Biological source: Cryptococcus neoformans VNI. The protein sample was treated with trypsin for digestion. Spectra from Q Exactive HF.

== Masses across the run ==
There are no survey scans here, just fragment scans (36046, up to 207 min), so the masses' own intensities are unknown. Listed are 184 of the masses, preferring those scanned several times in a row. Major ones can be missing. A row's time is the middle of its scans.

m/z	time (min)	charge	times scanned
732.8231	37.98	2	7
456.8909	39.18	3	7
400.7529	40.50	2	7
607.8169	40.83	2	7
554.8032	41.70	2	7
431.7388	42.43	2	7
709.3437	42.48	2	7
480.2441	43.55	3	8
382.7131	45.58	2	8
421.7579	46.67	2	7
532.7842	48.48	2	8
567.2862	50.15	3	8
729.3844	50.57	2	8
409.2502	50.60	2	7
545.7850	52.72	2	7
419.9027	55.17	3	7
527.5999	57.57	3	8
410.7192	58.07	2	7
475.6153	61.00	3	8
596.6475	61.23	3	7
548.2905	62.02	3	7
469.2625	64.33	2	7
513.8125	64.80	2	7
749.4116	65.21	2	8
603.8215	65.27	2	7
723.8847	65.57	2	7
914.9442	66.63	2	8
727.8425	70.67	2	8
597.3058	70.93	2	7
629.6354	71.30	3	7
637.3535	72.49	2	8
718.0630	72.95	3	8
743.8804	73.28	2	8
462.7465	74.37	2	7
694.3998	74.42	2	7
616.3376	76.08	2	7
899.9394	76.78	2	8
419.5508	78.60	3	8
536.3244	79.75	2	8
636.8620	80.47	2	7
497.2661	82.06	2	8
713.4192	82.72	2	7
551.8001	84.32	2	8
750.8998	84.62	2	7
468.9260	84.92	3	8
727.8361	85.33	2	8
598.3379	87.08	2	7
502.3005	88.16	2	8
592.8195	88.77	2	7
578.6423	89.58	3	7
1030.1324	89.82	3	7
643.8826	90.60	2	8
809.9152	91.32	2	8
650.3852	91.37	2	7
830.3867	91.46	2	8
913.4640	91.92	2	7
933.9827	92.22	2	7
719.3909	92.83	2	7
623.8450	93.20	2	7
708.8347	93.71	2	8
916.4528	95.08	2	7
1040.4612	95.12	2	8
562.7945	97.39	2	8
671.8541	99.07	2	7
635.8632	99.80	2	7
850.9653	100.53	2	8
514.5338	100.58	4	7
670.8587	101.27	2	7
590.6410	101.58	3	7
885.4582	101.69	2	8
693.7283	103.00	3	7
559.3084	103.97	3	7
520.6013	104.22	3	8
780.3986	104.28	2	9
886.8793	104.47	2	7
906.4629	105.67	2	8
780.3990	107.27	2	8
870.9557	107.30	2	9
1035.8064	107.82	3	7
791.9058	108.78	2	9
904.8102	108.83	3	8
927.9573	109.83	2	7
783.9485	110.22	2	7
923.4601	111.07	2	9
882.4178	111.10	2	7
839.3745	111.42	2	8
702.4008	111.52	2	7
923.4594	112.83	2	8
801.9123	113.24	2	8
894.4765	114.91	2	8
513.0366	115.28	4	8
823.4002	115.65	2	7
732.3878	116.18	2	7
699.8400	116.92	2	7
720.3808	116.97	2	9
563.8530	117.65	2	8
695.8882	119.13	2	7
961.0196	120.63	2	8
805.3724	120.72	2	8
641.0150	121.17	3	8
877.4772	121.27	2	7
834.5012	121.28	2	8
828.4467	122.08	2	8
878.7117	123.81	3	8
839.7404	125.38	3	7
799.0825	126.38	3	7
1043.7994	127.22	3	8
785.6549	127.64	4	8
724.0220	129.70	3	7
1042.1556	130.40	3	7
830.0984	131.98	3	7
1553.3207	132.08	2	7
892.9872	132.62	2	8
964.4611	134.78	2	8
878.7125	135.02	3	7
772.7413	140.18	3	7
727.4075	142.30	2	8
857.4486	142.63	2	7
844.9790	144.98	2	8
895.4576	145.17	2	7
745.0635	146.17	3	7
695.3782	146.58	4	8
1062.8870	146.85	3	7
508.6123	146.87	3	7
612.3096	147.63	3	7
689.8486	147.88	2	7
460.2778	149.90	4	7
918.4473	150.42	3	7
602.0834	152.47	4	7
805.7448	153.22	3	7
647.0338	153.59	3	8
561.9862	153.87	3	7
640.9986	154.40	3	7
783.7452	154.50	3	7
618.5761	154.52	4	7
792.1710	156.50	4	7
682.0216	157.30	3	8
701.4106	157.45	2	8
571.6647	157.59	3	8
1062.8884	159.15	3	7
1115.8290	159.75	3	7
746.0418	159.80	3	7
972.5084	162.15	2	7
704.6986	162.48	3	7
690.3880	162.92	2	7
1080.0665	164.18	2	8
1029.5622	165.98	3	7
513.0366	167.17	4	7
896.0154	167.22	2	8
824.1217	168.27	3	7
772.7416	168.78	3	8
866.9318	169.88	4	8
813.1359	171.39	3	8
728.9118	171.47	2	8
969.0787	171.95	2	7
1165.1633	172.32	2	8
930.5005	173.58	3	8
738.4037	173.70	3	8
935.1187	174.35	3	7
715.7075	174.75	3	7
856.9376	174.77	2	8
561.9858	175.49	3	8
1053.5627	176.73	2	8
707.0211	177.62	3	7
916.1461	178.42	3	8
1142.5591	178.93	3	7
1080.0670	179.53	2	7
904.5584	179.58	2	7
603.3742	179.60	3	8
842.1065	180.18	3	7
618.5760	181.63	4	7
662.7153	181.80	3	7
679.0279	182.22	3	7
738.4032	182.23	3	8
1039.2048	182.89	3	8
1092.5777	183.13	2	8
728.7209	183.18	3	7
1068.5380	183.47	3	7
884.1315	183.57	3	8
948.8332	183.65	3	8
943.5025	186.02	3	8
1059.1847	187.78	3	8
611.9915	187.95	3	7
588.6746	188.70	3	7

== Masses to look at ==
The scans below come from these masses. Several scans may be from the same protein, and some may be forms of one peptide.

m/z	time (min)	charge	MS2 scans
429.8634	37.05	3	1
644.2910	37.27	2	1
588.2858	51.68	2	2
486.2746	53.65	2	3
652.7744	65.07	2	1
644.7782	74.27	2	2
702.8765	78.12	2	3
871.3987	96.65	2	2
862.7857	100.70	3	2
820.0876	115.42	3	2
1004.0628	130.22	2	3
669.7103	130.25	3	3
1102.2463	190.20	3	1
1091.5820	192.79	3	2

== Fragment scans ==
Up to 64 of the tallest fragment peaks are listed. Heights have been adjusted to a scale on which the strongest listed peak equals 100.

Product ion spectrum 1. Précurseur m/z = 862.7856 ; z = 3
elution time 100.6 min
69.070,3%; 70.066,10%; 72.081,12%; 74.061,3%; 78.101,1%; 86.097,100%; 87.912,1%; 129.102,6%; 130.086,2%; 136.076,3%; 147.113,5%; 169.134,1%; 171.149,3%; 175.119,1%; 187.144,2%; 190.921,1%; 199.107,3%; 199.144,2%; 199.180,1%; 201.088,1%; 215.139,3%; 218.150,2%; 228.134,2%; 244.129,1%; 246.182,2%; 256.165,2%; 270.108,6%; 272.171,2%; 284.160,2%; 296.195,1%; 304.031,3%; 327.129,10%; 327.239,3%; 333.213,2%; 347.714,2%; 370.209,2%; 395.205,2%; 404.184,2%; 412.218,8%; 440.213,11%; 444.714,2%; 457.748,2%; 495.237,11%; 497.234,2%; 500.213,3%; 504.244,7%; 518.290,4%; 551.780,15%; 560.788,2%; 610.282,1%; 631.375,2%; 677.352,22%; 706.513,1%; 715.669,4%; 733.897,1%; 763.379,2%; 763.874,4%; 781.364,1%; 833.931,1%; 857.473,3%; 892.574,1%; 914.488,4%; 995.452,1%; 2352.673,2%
Marked peaks: 70.066: imm(P), 72.081: imm(V), 74.061: y1++, 86.097: imm(L/I), 129.102: y1-H2O, 130.086: y1-NH3, 136.076: imm(Y), 147.113: y1, 187.144: internal-TL-CO, 215.139: internal-TL, 228.134: internal-GIG, 246.182: y2, 270.108: internal-PGD, 327.129: internal-PGDG, 333.213: y3, 404.184: b8++, 440.213: internal-PGDGI, 444.714: b9-H2O++, 457.748: y9++, 495.237: b10-H2O++, 497.234: internal-PGDGIG, 504.244: b10++, 518.290: y5, 551.780: b11-H2O++, 560.788: b11++, 631.375: y6, 677.352: y14++, 733.897: y15++, 857.473: y8, 914.488: y9
Top candidate: KGADGNYTVTLIPGDGIGPEIANSVK (fairly confident, 90%)

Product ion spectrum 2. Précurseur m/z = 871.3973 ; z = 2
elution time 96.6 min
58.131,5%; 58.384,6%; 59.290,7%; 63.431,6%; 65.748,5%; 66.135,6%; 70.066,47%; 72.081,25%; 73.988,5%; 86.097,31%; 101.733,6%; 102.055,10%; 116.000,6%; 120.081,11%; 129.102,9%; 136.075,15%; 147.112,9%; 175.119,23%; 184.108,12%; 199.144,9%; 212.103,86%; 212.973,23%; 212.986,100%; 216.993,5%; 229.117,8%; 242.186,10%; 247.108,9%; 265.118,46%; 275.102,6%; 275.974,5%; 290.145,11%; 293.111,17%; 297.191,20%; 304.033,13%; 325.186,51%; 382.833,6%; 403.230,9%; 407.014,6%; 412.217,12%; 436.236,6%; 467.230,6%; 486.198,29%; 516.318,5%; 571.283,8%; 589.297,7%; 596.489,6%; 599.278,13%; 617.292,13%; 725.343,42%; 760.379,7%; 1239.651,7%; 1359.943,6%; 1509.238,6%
Marked peaks: 70.066: imm(P), 86.097: imm(L/I), 102.055: a1, 136.075: imm(Y), 175.119: y1, 265.118: a2, 275.102: b2-H2O, 290.145: y2, 293.111: b2, 325.186: internal-PNI, 403.230: y3, 412.217: internal-PNIS, 486.198: b4-H2O, 516.318: y4, 589.297: a5, 599.278: b5-H2O, 617.292: b5, 725.343: y12++, 760.379: y6
Top candidate: EYPNISYDEDLLDR (confident, 99%)

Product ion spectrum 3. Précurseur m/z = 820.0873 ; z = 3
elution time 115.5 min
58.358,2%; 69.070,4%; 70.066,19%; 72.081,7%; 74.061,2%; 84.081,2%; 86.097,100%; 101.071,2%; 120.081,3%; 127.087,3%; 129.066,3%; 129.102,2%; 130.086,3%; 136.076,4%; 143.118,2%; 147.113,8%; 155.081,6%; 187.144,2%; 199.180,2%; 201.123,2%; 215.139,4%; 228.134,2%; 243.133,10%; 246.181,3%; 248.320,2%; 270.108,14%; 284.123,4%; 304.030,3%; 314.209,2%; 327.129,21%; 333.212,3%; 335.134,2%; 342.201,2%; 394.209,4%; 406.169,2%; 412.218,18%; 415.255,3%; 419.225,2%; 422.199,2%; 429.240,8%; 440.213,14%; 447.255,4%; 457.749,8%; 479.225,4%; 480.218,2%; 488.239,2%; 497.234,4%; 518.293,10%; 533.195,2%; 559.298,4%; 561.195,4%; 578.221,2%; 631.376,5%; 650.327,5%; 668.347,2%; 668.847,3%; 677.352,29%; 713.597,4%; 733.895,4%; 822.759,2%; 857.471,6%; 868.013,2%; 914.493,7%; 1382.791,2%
Against scan 1, the neutral mass is about 128.09 Da lighter. The peaks in common include that scan's y3, y5, y6, y8, y9, y9++, y14++ and y15++.
Marked peaks: 70.066: imm(P), 72.081: imm(V), 74.061: y1++, 84.081: imm(K-NH3), 86.097: imm(L/I), 101.071: a2, 127.087: internal-PG-CO, 129.066: b2, 129.102: y1-H2O, 130.086: y1-NH3, 136.076: imm(Y), 147.113: y1, 155.081: internal-PG, 187.144: internal-TL-CO, 201.123: internal-TV, 215.139: internal-TL, 228.134: internal-GIG, 243.133: internal-EI, 246.181: y2, 270.108: internal-PGD, 284.123: internal-GPE, 314.209: internal-VTL, 327.129: internal-PGDG, 333.212: y3, 335.134: internal-GNY, 415.255: internal-TVTL, 429.240: y8++, 440.213: internal-PGDGI, 447.255: y4, 457.749: y9++, 497.234: internal-PGDGIG, 518.293: y5, 561.195: b6-NH3, 578.221: b6, 631.376: y6, 668.347: y14-H2O++, 668.847: y14-H2O++ M+1, 677.352: y14++, 733.895: y15++, 857.471: y8, 914.493: y9
Top candidate: GADGNYTVTLIPGDGIGPEIANSVK (confident, 99%)

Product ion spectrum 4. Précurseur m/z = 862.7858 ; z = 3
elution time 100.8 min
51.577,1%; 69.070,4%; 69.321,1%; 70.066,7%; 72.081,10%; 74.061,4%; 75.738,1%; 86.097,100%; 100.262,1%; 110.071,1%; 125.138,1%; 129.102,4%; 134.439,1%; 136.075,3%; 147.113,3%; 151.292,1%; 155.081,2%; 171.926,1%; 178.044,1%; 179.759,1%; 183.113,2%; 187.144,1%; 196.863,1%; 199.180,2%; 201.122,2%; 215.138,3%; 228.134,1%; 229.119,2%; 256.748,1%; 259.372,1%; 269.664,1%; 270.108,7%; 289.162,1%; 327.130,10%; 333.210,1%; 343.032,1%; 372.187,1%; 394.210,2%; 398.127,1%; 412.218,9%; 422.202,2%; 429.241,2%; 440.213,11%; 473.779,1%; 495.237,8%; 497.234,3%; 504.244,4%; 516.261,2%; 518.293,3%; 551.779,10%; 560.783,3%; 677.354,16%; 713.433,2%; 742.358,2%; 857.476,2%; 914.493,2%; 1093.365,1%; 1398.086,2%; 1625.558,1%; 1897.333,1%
Same precursor as scan 1 and at about the same time. The peaks in common include that scan's b11++, y1, y1++, y3, y5, y8, y9 and y14++.
Marked peaks: 70.066: imm(P), 72.081: imm(V), 74.061: y1++, 86.097: imm(L/I), 129.102: y1-H2O, 136.075: imm(Y), 147.113: y1, 155.081: internal-PG, 183.113: internal-TV-H2O, 187.144: internal-TL-CO, 201.122: internal-TV, 215.138: internal-TL, 228.134: internal-GIG, 270.108: internal-PGD, 327.130: internal-PGDG, 333.210: y3, 372.187: b4, 429.241: y8++, 440.213: internal-PGDGI, 495.237: b10-H2O++, 497.234: internal-PGDGIG, 504.244: b10++, 518.293: y5, 551.779: b11-H2O++, 560.783: b11++, 677.354: y14++, 857.476: y8, 914.493: y9
Top candidate: KGADGNYTVTLIPGDGIGPEIANSVK (fairly confident, 90%)

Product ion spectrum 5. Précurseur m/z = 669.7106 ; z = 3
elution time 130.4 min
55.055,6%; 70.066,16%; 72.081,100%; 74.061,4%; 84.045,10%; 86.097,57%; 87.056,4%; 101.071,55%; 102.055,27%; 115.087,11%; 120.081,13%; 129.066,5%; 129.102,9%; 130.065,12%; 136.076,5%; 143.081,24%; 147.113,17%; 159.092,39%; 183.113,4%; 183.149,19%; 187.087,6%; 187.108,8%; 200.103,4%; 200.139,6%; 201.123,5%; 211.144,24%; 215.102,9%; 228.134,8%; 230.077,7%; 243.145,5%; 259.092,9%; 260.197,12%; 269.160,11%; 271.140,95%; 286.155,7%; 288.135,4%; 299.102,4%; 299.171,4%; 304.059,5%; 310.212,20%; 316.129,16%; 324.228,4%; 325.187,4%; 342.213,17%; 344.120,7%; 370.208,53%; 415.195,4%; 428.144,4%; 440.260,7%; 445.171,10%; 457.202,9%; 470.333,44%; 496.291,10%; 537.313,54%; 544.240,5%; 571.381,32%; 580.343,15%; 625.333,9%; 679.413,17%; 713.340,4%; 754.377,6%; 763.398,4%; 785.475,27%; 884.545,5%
Marked peaks: 70.066: imm(P), 72.081: imm(V), 74.061: y1++, 84.045: imm(E-H2O), 86.097: imm(L/I), 101.071: imm(Q), 102.055: imm(E), 115.087: a2, 129.102: y1-H2O, 143.081: b2, 147.113: y1, 159.092: imm(W), 183.113: internal-VT-H2O, 183.149: internal-PI-CO, 187.108: internal-VD-CO, 200.103: internal-AQ, 200.139: internal-QV-CO, 201.123: internal-VT, 211.144: internal-PI, 215.102: internal-VD, 228.134: internal-QV, 243.145: a3, 259.092: internal-EE, 260.197: y2, 271.140: b3, 286.155: internal-VW, 288.135: internal-WE-CO, 299.171: internal-AQV, 310.212: internal-VPI, 316.129: internal-WE, 324.228: internal-PIL, 325.187: internal-QVP, 342.213: a4, 370.208: b4, 415.195: internal-VWE, 445.171: internal-WEE, 470.333: y4, 496.291: internal-PIVW, 544.240: internal-VWEE, 571.381: y5, 580.343: b6, 625.333: internal-PIVWE, 679.413: b7, 754.377: internal-PIVWEE, 785.475: y7, 884.545: y8
Top candidate: AAQVPIVWEEVDVTPILK (confident, 99%)
Another precursor seems to contribute: DNNLLGEFDLNNIPPAPR/3 at m/z 670.34, with 230.077: b2, 344.120: b3, 440.260: y4, 457.202: b4, 537.313: y5

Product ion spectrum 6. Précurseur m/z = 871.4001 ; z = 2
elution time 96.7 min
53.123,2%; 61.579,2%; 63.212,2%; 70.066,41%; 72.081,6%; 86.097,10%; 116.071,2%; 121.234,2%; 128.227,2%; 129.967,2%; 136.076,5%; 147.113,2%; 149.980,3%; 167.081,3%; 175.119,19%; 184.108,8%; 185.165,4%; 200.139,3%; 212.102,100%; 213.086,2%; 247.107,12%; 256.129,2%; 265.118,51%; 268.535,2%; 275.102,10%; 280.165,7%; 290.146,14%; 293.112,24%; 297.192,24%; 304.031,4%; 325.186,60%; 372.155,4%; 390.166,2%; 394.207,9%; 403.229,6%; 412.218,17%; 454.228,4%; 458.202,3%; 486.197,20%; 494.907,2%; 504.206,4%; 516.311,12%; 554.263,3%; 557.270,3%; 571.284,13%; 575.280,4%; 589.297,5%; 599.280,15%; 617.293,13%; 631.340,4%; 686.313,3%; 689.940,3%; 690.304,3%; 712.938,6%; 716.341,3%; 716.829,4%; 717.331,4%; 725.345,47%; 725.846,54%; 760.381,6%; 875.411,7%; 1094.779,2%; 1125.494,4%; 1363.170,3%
The same precursor as scan 2 and at about the same time. Recurring here: scan 2's b2, b5, y1, y2, y3, y4, y6 and y12++.
Marked peaks: 70.066: imm(P), 86.097: imm(L/I), 136.076: imm(Y), 175.119: y1, 184.108: internal-PN-CO, 212.102: internal-PN, 265.118: a2, 275.102: b2-H2O, 290.146: y2, 293.112: b2, 325.186: internal-PNI, 372.155: b3-H2O, 390.166: b3, 403.229: y3, 412.218: internal-PNIS, 486.197: b4-H2O, 504.206: b4, 516.311: y4, 575.280: internal-PNISY, 589.297: a5, 599.280: b5-H2O, 617.293: b5, 631.340: y5, 686.313: b6-H2O, 690.304: internal-PNISYD, 716.341: y12-H2O++, 716.829: y12-NH3++, 717.331: y12-NH3++ M+1, 725.345: y12++, 725.846: y12++ M+1, 760.381: y6, 875.411: y7, 1125.494: y9
Top candidate: EYPNISYDEDLLDR (confident, 99%)

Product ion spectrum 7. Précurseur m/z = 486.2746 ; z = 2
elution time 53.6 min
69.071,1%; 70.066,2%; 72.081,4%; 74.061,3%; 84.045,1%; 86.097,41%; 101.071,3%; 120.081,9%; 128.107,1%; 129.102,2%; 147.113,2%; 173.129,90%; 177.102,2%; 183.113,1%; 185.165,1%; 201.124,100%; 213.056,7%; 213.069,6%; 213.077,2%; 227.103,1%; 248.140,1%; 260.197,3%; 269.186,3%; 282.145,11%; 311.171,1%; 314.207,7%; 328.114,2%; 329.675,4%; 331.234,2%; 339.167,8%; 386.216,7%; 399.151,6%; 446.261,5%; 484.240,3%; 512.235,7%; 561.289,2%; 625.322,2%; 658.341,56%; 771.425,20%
Marked peaks: 70.066: imm(P), 72.081: imm(V), 74.061: a1, 86.097: imm(L/I), 129.102: y1-H2O, 147.113: y1, 173.129: a2, 183.113: b2-H2O, 201.124: b2, 260.197: y2, 314.207: b3, 328.114: internal-PDD, 329.675: y6++, 331.234: y3, 386.216: y7++, 399.151: internal-PDDA, 446.261: y4, 512.235: internal-PDDAI, 561.289: y5, 658.341: y6, 771.425: y7
Top candidate: TVIPDDAIK (confident, 99%)

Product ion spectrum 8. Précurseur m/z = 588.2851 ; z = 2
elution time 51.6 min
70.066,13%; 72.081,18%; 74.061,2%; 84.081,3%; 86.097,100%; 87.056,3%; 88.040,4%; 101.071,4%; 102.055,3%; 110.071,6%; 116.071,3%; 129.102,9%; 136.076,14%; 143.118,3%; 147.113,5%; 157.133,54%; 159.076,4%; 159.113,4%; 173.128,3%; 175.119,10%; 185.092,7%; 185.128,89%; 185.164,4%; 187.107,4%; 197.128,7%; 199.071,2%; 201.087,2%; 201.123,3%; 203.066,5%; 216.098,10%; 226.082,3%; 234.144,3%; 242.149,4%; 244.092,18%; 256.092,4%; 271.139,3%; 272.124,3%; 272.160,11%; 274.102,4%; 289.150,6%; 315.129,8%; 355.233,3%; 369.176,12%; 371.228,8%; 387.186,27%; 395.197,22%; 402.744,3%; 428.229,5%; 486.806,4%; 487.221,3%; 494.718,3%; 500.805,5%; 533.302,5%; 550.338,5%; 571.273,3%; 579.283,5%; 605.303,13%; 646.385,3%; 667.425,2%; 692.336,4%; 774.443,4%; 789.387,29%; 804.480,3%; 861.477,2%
Marked peaks: 70.066: imm(P), 86.097: imm(L/I), 88.040: imm(D), 157.133: a2, 159.076: internal-AS, 175.119: y1, 185.092: internal-PS, 185.128: b2, 203.066: internal-SD, 256.092: internal-ASD-H2O, 272.160: b3, 274.102: internal-ASD, 369.176: b4-H2O, 387.186: b4, 395.197: y7++, 487.221: y9-H2O++, 571.273: b6, 579.283: precursor-H2O++, 605.303: y5, 692.336: y6, 789.387: y7
Top candidate: IASDPSPFADR (fairly confident, 90%)

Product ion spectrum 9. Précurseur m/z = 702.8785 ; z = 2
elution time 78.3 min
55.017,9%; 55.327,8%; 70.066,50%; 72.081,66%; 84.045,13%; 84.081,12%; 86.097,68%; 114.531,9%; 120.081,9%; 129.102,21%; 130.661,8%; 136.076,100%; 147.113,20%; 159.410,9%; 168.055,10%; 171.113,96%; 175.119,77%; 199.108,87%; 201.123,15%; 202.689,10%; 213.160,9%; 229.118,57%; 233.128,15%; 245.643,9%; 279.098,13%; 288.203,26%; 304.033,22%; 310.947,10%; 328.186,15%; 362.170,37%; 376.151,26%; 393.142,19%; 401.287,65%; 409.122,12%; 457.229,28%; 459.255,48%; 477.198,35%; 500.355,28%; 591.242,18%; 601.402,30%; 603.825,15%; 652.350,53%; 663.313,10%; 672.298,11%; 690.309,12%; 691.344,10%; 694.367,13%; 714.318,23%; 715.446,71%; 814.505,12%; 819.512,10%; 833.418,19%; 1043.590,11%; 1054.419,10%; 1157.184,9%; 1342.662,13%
Marked peaks: 70.066: imm(P), 72.081: imm(V), 86.097: imm(L/I), 136.076: imm(Y), 171.113: a2, 175.119: y1, 199.108: b2, 201.123: internal-TV, 213.160: internal-VL, 279.098: internal-YD, 288.203: y2, 362.170: b3, 376.151: internal-PYD, 393.142: internal-YDN, 401.287: y3, 477.198: b4, 500.355: y4, 591.242: b5, 601.402: y5, 603.825: y10++, 652.350: y11++, 672.298: b6-H2O, 690.309: b6, 694.367: precursor-NH3++, 715.446: y6, 1043.590: y9
Top candidate: TPYDNVNTVLIR (confident, 99%)

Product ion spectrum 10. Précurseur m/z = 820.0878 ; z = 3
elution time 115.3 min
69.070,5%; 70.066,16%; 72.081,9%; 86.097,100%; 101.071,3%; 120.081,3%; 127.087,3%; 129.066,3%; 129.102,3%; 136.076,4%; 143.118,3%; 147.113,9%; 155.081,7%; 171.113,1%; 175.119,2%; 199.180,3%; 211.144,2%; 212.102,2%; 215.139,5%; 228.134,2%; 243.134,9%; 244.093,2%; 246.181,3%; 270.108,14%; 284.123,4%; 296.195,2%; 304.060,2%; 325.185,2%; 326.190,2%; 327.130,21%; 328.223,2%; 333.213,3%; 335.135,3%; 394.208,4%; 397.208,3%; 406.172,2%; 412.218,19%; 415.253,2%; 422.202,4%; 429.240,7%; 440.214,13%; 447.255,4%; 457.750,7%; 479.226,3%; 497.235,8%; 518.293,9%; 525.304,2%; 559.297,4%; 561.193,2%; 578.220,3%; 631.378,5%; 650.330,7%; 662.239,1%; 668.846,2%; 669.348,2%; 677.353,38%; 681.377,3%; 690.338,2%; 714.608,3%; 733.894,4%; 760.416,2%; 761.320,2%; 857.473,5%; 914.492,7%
The same precursor as scan 3 and at about the same time. Shared peaks include scan 3's y5, y6, y8, y8++, y9, y9++, y14++ and y15++.
Marked peaks: 70.066: imm(P), 72.081: imm(V), 86.097: imm(L/I), 101.071: a2, 127.087: internal-PG-CO, 129.066: b2, 129.102: y1-H2O, 136.076: imm(Y), 143.118: internal-GI-CO, 147.113: y1, 155.081: internal-PG, 171.113: internal-GI, 211.144: internal-IP, 215.139: internal-TL, 228.134: internal-GIG, 243.134: internal-EI, 244.093: b3, 246.181: y2, 270.108: internal-PGD, 284.123: internal-GPE, 325.185: internal-GIGP, 327.130: internal-PGDG, 328.223: internal-TLI, 333.213: y3, 335.135: internal-GNY, 397.208: internal-IGPE, 415.253: internal-TVTL, 429.240: y8++, 440.214: internal-PGDGI, 447.255: y4, 457.750: y9++, 497.235: internal-PGDGIG, 518.293: y5, 561.193: b6-NH3, 578.220: b6, 631.378: y6, 662.239: b7-NH3, 668.846: y14-NH3++, 669.348: y14-NH3++ M+1, 677.353: y14++, 733.894: y15++, 760.416: y7, 857.473: y8, 914.492: y9
Top candidate: GADGNYTVTLIPGDGIGPEIANSVK (confident, 99%)

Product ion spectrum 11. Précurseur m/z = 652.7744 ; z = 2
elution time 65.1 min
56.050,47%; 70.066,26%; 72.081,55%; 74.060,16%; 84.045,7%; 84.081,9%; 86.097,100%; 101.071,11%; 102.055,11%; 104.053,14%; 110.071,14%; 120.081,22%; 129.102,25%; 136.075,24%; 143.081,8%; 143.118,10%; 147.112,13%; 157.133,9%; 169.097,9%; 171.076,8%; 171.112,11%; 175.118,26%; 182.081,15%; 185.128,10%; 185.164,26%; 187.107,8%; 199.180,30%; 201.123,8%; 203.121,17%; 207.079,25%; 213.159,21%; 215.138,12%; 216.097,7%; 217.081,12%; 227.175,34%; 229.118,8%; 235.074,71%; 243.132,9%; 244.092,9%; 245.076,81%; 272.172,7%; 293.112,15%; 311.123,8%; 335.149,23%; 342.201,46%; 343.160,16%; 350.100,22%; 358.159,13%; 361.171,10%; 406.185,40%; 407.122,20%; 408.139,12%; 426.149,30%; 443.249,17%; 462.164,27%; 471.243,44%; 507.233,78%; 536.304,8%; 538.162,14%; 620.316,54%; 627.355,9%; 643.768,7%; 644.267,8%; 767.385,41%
Marked peaks: 74.060: imm(T), 86.097: imm(L/I), 104.053: imm(M), 120.081: imm(F), 171.076: b2-CH4SO, 175.118: y1, 207.079: a2, 235.074: b2, 335.149: y2, 350.100: b3, 406.185: y3, 407.122: b4, 507.233: y4, 538.162: b5, 620.316: y5, 643.768: precursor-H2O++, 644.267: precursor-H2O++ M+1, 767.385: y6
Top candidate: M[+15.9949]SDGMFLTAC[+57.0215]R (confident, 99%)

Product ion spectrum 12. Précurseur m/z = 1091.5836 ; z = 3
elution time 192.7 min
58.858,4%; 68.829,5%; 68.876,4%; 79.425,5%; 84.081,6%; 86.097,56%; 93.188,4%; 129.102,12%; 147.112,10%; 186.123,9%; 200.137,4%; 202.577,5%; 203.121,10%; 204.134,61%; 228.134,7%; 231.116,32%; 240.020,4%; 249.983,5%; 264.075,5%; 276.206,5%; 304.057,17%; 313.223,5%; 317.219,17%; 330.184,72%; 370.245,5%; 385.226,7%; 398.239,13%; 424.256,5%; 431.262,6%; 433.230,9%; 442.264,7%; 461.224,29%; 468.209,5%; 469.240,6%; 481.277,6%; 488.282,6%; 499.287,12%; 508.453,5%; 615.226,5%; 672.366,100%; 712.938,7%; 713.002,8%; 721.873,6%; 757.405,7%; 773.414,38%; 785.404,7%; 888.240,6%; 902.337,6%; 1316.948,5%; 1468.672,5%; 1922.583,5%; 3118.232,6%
Marked peaks: 84.081: imm(K-NH3), 86.097: imm(L/I), 129.102: y1-H2O, 147.112: y1, 186.123: y2-H2O, 200.137: internal-NL-CO, 203.121: a2, 204.134: y2, 228.134: internal-NL, 231.116: b2, 317.219: y3, 330.184: b3, 431.262: y4, 433.230: a4, 461.224: b4, 469.240: internal-PSGNI, 488.282: y5, 672.366: y7, 757.405: a7, 773.414: y8, 785.404: b7
Top candidate: VMVMPNLYGDILSDLSAGLIGGLGLTPSGNIGK (fairly confident, 90%)

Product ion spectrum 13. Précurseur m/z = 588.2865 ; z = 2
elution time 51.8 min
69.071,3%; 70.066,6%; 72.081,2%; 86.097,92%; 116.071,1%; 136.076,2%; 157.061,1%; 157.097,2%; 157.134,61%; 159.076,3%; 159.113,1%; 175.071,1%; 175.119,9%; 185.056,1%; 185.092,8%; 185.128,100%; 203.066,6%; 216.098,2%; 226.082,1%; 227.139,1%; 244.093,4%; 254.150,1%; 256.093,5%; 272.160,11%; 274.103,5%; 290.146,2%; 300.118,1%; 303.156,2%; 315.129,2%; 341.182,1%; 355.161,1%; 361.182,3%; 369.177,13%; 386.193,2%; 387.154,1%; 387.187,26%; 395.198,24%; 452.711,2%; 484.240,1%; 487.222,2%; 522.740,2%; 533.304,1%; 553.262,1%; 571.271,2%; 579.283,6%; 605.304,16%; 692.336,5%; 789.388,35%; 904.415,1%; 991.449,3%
Same precursor as scan 8 and at about the same time. Shared peaks include that scan's b3, b4, b6, y1, y5, y6, y7 and y7++.
Marked peaks: 70.066: imm(P), 86.097: imm(L/I), 157.097: internal-PS-CO, 157.134: a2, 159.076: internal-AS, 175.071: internal-SD-CO, 175.119: y1, 185.056: internal-SD-H2O, 185.092: internal-PS, 185.128: b2, 203.066: internal-SD, 254.150: b3-H2O, 256.093: internal-ASD-H2O, 272.160: b3, 274.103: internal-ASD, 290.146: y2, 300.118: internal-SDP, 303.156: y5++, 361.182: y3, 369.177: b4-H2O, 386.193: y7-H2O++, 387.154: internal-SDPS, 387.187: b4, 395.198: y7++, 452.711: y8++, 484.240: b5, 487.222: y9-H2O++, 522.740: y10-H2O++, 553.262: b6-H2O, 571.271: b6, 579.283: precursor-H2O++, 605.304: y5, 692.336: y6, 789.388: y7, 904.415: y8, 991.449: y9
Top candidate: IASDPSPFADR (confident, 99%)

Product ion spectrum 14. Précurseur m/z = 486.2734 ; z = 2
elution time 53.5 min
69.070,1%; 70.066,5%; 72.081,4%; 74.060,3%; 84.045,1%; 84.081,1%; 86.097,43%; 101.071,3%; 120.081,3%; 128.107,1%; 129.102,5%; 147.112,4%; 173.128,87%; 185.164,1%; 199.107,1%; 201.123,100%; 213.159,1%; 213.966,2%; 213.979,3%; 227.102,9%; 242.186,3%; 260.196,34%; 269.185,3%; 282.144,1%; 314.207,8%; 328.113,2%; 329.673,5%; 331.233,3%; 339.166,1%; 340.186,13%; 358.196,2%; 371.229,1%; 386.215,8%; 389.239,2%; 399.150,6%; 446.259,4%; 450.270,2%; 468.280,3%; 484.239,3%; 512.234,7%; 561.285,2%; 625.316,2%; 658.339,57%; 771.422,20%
The same precursor as scan 7 and at about the same time. Shared peaks include that scan's y2, y3, y4, y5, y6, y6++, y7 and y7++.
Marked peaks: 70.066: imm(P), 72.081: imm(V), 74.060: a1, 84.081: imm(K-NH3), 86.097: imm(L/I), 129.102: y1-H2O, 147.112: y1, 173.128: a2, 185.164: internal-VI-CO, 201.123: b2, 213.159: internal-VI, 242.186: y2-H2O, 260.196: y2, 314.207: b3, 328.113: internal-PDD, 329.673: y6++, 331.233: y3, 386.215: y7++, 399.150: internal-PDDA, 446.259: y4, 512.234: internal-PDDAI, 561.285: y5, 658.339: y6, 771.422: y7
Top candidate: TVIPDDAIK (confident, 99%)

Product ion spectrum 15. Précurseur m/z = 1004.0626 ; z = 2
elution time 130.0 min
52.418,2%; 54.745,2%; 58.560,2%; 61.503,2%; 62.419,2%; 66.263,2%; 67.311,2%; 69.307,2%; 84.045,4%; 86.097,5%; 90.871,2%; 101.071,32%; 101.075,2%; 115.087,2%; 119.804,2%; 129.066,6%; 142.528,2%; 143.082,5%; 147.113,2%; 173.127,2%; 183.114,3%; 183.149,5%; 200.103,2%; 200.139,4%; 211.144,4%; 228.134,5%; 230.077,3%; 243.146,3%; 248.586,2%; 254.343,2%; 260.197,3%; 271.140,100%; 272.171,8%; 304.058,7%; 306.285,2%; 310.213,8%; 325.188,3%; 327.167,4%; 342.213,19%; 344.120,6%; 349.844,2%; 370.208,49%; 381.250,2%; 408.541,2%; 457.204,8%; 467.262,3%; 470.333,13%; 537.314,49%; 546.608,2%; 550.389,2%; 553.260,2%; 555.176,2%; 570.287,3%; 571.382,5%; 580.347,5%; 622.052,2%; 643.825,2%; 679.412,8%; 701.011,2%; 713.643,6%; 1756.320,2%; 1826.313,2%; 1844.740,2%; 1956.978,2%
The same neutral mass as scan 5, in a different charge state and at about the same time. Shared peaks include that scan's b3, b4, b6, b7, y1, y2, y4 and y5.
Marked peaks: 84.045: imm(E-H2O), 86.097: imm(L/I), 101.071: imm(Q), 115.087: a2, 143.082: b2, 147.113: y1, 183.149: internal-PI-CO, 200.103: internal-AQ, 200.139: internal-QV-CO, 211.144: internal-PI, 228.134: internal-QV, 243.146: a3, 260.197: y2, 271.140: b3, 310.213: internal-VPI, 325.188: internal-QVP, 342.213: a4, 370.208: b4, 467.262: b5, 470.333: y4, 571.382: y5, 580.347: b6, 679.412: b7
Top candidate: AAQVPIVWEEVDVTPILK (confident, 99%)
Another precursor seems to contribute: DNNLLGEFDLNNIPPAPR/2 at m/z 1005.01, with 230.077: b2, 272.171: y2, 344.120: b3, 457.204: b4, 537.314: y5, 570.287: b5

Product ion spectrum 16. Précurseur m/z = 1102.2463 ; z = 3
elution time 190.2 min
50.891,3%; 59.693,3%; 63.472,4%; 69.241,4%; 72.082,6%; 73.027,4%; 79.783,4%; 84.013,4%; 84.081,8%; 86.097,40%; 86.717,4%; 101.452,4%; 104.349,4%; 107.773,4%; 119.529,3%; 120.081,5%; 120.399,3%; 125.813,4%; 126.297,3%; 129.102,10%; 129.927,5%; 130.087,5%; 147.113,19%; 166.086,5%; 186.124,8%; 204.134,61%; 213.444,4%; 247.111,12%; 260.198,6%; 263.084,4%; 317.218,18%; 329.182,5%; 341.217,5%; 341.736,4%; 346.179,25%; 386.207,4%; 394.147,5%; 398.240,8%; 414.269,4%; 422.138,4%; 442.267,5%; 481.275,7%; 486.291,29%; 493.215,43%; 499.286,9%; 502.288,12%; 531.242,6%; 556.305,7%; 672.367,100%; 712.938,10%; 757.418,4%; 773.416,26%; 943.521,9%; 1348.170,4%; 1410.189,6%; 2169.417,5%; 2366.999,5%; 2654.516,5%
Compared with scan 12, the neutral mass is about 31.99 Da heavier. Recurring here: that scan's y1, y2, y3, y7 and y8. Moved by the same mass: that scan's b4 to 493.215.
Marked peaks: 72.082: imm(V), 84.081: imm(K-NH3), 86.097: imm(L/I), 129.102: y1-H2O, 130.087: y1-NH3, 147.113: y1, 186.124: y2-H2O, 204.134: y2, 247.111: b2, 317.218: y3, 329.182: internal-LSAG, 341.217: internal-GLIG, 346.179: b3, 394.147: internal-M[+15.9949]VM[+15.9949], 493.215: b4, 672.367: y7, 773.416: y8, 943.521: y10
Top candidate: VM[+15.9949]VM[+15.9949]PNLYGDILSDLSAGLIGGLGLTPSGNIGK (fairly confident, 90%)

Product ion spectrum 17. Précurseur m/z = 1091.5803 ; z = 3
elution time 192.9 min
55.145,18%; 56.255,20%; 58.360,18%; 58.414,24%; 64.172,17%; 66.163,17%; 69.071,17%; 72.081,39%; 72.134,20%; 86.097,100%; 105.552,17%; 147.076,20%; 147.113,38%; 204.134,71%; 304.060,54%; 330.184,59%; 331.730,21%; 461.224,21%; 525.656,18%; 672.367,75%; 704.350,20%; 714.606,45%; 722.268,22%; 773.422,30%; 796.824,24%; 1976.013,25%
Same precursor as scan 12 and at about the same time. The peaks in common include scan 12's b3, b4, y1, y2, y7 and y8.
Marked peaks: 72.081: imm(V), 86.097: imm(L/I), 147.113: y1, 204.134: y2, 330.184: b3, 461.224: b4, 672.367: y7, 773.422: y8
Top candidate: VMVMPNLYGDILSDLSAGLIGGLGLTPSGNIGK (tentative, 60%)

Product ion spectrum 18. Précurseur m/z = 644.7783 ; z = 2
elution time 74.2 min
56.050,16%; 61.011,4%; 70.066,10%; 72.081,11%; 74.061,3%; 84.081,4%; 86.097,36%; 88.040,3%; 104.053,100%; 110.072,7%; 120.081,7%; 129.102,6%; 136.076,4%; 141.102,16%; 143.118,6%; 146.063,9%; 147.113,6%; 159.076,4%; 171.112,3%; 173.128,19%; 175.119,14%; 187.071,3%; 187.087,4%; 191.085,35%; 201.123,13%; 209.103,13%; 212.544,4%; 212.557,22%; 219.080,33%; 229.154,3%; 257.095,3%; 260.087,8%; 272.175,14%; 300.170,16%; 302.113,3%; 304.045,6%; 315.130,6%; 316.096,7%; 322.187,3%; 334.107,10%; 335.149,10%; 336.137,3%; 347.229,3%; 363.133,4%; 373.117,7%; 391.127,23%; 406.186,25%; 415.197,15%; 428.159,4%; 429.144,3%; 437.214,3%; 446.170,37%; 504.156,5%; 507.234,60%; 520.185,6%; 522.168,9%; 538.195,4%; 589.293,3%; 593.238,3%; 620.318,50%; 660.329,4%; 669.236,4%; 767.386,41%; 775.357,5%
Against scan 11, the neutral mass is about 15.99 Da lighter. Shared peaks include scan 11's y1, y2, y3, y4, y5 and y6. Shifted by that mass: that scan's b2 to 219.080, b3 to 334.107, b4 to 391.127, b5 to 522.168.
Marked peaks: 74.061: imm(T), 86.097: imm(L/I), 88.040: imm(D), 104.053: imm(M), 120.081: imm(F), 175.119: y1, 191.085: a2, 219.080: b2, 260.087: internal-SDG, 316.096: b3-H2O, 334.107: b3, 335.149: y2, 336.137: internal-GMF, 363.133: a4, 373.117: b4-H2O, 391.127: b4, 406.186: y3, 504.156: b5-H2O, 507.234: y4, 522.168: b5, 620.318: y5, 669.236: b6, 767.386: y6
Top candidate: MSDGMFLTAC[+57.0215]R (confident, 99%)

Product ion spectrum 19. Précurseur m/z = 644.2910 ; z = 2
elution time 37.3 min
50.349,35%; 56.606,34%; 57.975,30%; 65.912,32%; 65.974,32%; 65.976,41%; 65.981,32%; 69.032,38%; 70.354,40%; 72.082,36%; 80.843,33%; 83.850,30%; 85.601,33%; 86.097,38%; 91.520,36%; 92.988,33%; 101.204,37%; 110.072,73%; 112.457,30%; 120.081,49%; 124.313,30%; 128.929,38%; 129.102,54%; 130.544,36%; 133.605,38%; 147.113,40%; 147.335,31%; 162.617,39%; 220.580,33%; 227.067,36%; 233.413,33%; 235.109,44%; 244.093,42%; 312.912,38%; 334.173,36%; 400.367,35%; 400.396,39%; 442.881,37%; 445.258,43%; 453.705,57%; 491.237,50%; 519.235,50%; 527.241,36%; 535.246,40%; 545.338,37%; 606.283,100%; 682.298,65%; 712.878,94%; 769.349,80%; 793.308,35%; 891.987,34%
Marked peaks: 110.072: imm(H), 120.081: imm(F), 235.109: b2, 453.705: y8++, 491.237: a4, 519.235: b4, 527.241: y9++, 535.246: y5, 606.283: y6, 682.298: b5, 769.349: y7
Top candidate: YAFHYASESGR (confident, 99%)

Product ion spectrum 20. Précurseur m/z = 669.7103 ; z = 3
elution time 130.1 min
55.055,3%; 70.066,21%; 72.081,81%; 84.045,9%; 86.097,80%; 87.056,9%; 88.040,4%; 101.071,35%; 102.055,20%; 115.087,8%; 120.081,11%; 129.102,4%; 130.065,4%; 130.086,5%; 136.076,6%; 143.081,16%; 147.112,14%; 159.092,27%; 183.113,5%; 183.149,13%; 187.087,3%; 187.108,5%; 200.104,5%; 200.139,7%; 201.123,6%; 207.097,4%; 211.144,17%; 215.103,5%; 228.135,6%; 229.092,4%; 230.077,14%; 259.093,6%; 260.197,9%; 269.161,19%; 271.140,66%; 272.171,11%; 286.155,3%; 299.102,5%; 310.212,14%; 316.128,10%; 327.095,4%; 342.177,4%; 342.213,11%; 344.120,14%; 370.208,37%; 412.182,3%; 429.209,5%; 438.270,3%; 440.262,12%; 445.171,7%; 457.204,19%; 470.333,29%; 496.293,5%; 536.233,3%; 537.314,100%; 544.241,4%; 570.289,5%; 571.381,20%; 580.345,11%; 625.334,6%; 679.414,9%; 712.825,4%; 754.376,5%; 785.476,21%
The same precursor as scan 5 and at about the same time. The peaks in common include that scan's b4, b6, b7, y1, y2, y4, y5 and y7.
Marked peaks: 70.066: imm(P), 72.081: imm(V), 84.045: imm(E-H2O), 86.097: imm(L/I), 88.040: imm(D), 101.071: imm(Q), 102.055: imm(E), 115.087: a2, 129.102: y1-H2O, 130.086: y1-NH3, 143.081: b2, 147.112: y1, 159.092: imm(W), 183.113: internal-VT-H2O, 183.149: internal-PI-CO, 187.108: internal-VD-CO, 200.104: internal-AQ, 200.139: internal-QV-CO, 201.123: internal-VT, 211.144: internal-PI, 215.103: internal-VD, 228.135: internal-QV, 259.093: internal-EE, 260.197: y2, 271.140: b3, 286.155: internal-VW, 310.212: internal-VPI, 316.128: internal-WE, 342.213: a4, 370.208: b4, 438.270: internal-QVPI, 445.171: internal-WEE, 470.333: y4, 496.293: internal-PIVW, 544.241: internal-VWEE, 571.381: y5, 580.345: b6, 625.334: internal-PIVWE, 679.414: b7, 754.376: internal-PIVWEE, 785.476: y7
Top candidate: AAQVPIVWEEVDVTPILK (confident, 99%)
Another precursor seems to contribute: DNNLLGEFDLNNIPPAPR/3 at m/z 670.34, with 230.077: b2, 272.171: y2, 344.120: b3, 440.262: y4, 457.204: b4, 537.314: y5, 570.289: b5

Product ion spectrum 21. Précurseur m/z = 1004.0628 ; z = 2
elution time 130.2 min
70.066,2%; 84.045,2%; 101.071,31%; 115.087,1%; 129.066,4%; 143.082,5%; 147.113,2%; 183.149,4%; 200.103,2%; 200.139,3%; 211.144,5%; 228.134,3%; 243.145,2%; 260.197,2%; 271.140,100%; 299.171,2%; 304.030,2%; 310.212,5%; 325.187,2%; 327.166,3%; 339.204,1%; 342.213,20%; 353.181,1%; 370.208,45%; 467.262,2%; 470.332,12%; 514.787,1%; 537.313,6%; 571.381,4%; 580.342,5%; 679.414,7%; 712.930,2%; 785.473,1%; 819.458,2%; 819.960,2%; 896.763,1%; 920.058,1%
The same precursor as scan 15 and at about the same time. Recurring here: scan 15's b4, b5, b6, b7, y1, y2, y4 and y5.
Marked peaks: 70.066: imm(P), 84.045: imm(E-H2O), 101.071: imm(Q), 115.087: a2, 143.082: b2, 147.113: y1, 183.149: internal-PI-CO, 200.103: internal-AQ, 200.139: internal-QV-CO, 211.144: internal-PI, 228.134: internal-QV, 243.145: a3, 260.197: y2, 271.140: b3, 299.171: internal-AQV, 310.212: internal-VPI, 325.187: internal-QVP, 342.213: a4, 353.181: b4-NH3, 370.208: b4, 467.262: b5, 470.332: y4, 571.381: y5, 580.342: b6, 679.414: b7, 785.473: y7, 819.458: y14++, 819.960: y14++ M+1
Top candidate: AAQVPIVWEEVDVTPILK (confident, 99%)

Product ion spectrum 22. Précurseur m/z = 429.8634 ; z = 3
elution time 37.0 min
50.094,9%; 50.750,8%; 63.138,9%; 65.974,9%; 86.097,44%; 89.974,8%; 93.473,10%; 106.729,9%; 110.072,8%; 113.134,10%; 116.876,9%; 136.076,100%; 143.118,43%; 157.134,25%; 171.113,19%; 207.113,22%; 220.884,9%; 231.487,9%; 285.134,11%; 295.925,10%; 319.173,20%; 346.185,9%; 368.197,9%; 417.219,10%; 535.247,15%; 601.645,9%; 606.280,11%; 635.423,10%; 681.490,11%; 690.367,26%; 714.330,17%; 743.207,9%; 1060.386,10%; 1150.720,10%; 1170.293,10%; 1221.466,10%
Marked peaks: 110.072: imm(H), 136.076: imm(Y), 207.113: a2, 319.173: y3, 535.247: y5, 606.280: y6
Top candidate: YAFHYASESGR (fairly confident, 90%)

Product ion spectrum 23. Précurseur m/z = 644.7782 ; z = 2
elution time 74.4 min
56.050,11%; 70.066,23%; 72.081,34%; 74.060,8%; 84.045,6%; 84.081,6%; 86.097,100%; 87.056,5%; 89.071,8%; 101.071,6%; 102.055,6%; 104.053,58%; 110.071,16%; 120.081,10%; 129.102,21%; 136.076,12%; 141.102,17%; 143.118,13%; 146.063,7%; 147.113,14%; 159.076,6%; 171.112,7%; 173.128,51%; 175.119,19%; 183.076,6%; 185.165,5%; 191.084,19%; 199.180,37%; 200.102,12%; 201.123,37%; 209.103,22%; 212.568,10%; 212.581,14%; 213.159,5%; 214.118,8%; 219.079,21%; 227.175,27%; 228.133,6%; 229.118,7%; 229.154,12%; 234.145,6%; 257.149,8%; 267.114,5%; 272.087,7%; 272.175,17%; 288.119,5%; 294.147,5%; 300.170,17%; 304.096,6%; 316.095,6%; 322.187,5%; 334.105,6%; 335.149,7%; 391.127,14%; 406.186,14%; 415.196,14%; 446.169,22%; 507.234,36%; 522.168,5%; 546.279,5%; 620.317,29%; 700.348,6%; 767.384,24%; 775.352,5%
Same precursor as scan 18 and at about the same time. Shared peaks include that scan's b4, b5, y1, y2, y3, y4, y5 and y6.
Marked peaks: 74.060: imm(T), 86.097: imm(L/I), 104.053: imm(M), 120.081: imm(F), 175.119: y1, 191.084: a2, 219.079: b2, 304.096: internal-DGM, 316.095: b3-H2O, 334.105: b3, 335.149: y2, 391.127: b4, 406.186: y3, 507.234: y4, 522.168: b5, 620.317: y5, 767.384: y6
Top candidate: MSDGMFLTAC[+57.0215]R (confident, 99%)

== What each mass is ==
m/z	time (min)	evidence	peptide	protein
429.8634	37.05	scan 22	YAFHYASESGR	Isocitrate dehydrogenase [NAD] subunit 2, mitochondrial (J9VGW8)
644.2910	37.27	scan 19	YAFHYASESGR	Isocitrate dehydrogenase [NAD] subunit 2, mitochondrial (J9VGW8)
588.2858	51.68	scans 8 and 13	IASDPSPFADR	Isocitrate dehydrogenase [NAD] subunit 2, mitochondrial (J9VGW8)
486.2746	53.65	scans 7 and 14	TVIPDDAIK	Isocitrate dehydrogenase [NAD] subunit 2, mitochondrial (J9VGW8)
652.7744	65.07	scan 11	M[+15.9949]SDGMFLTAC[+57.0215]R	Isocitrate dehydrogenase [NAD] subunit 2, mitochondrial (J9VGW8)
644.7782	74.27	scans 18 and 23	MSDGMFLTAC[+57.0215]R	Isocitrate dehydrogenase [NAD] subunit 2, mitochondrial (J9VGW8)
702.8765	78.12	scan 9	TPYDNVNTVLIR	Isocitrate dehydrogenase [NAD] subunit 2, mitochondrial (J9VGW8)
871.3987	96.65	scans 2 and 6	EYPNISYDEDLLDR	Isocitrate dehydrogenase [NAD] subunit 2, mitochondrial (J9VGW8)
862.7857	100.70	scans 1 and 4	KGADGNYTVTLIPGDGIGPEIANSVK	Isocitrate dehydrogenase [NAD] subunit 2, mitochondrial (J9VGW8)
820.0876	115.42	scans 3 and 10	GADGNYTVTLIPGDGIGPEIANSVK	Isocitrate dehydrogenase [NAD] subunit 2, mitochondrial (J9VGW8)
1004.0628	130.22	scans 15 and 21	AAQVPIVWEEVDVTPILK	Isocitrate dehydrogenase [NAD] subunit 2, mitochondrial (J9VGW8)
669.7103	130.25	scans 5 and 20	AAQVPIVWEEVDVTPILK	Isocitrate dehydrogenase [NAD] subunit 2, mitochondrial (J9VGW8)
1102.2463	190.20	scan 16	VM[+15.9949]VM[+15.9949]PNLYGDILSDLSAGLIGGLGLTPSGNIGK	Isocitrate dehydrogenase [NAD] subunit 2, mitochondrial (J9VGW8)
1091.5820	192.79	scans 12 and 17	VMVMPNLYGDILSDLSAGLIGGLGLTPSGNIGK	Isocitrate dehydrogenase [NAD] subunit 2, mitochondrial (J9VGW8)

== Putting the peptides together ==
- Scans 1, 2, 3, 4, 5, 6, 7, 8, 9, 10, 11, 12, 13, 14, 15, 16, 18, 19, 20, 21, 22 and 23: 10 peptides of Isocitrate dehydrogenase [NAD] subunit 2, mitochondrial (CNAG_07363, J9VGW8). These scans cover residues 43-68, 73-90, 94-102, 151-162, 198-208, 222-232, 237-250 and 255-298 of its 379 residues. Scan 17 may belong here too.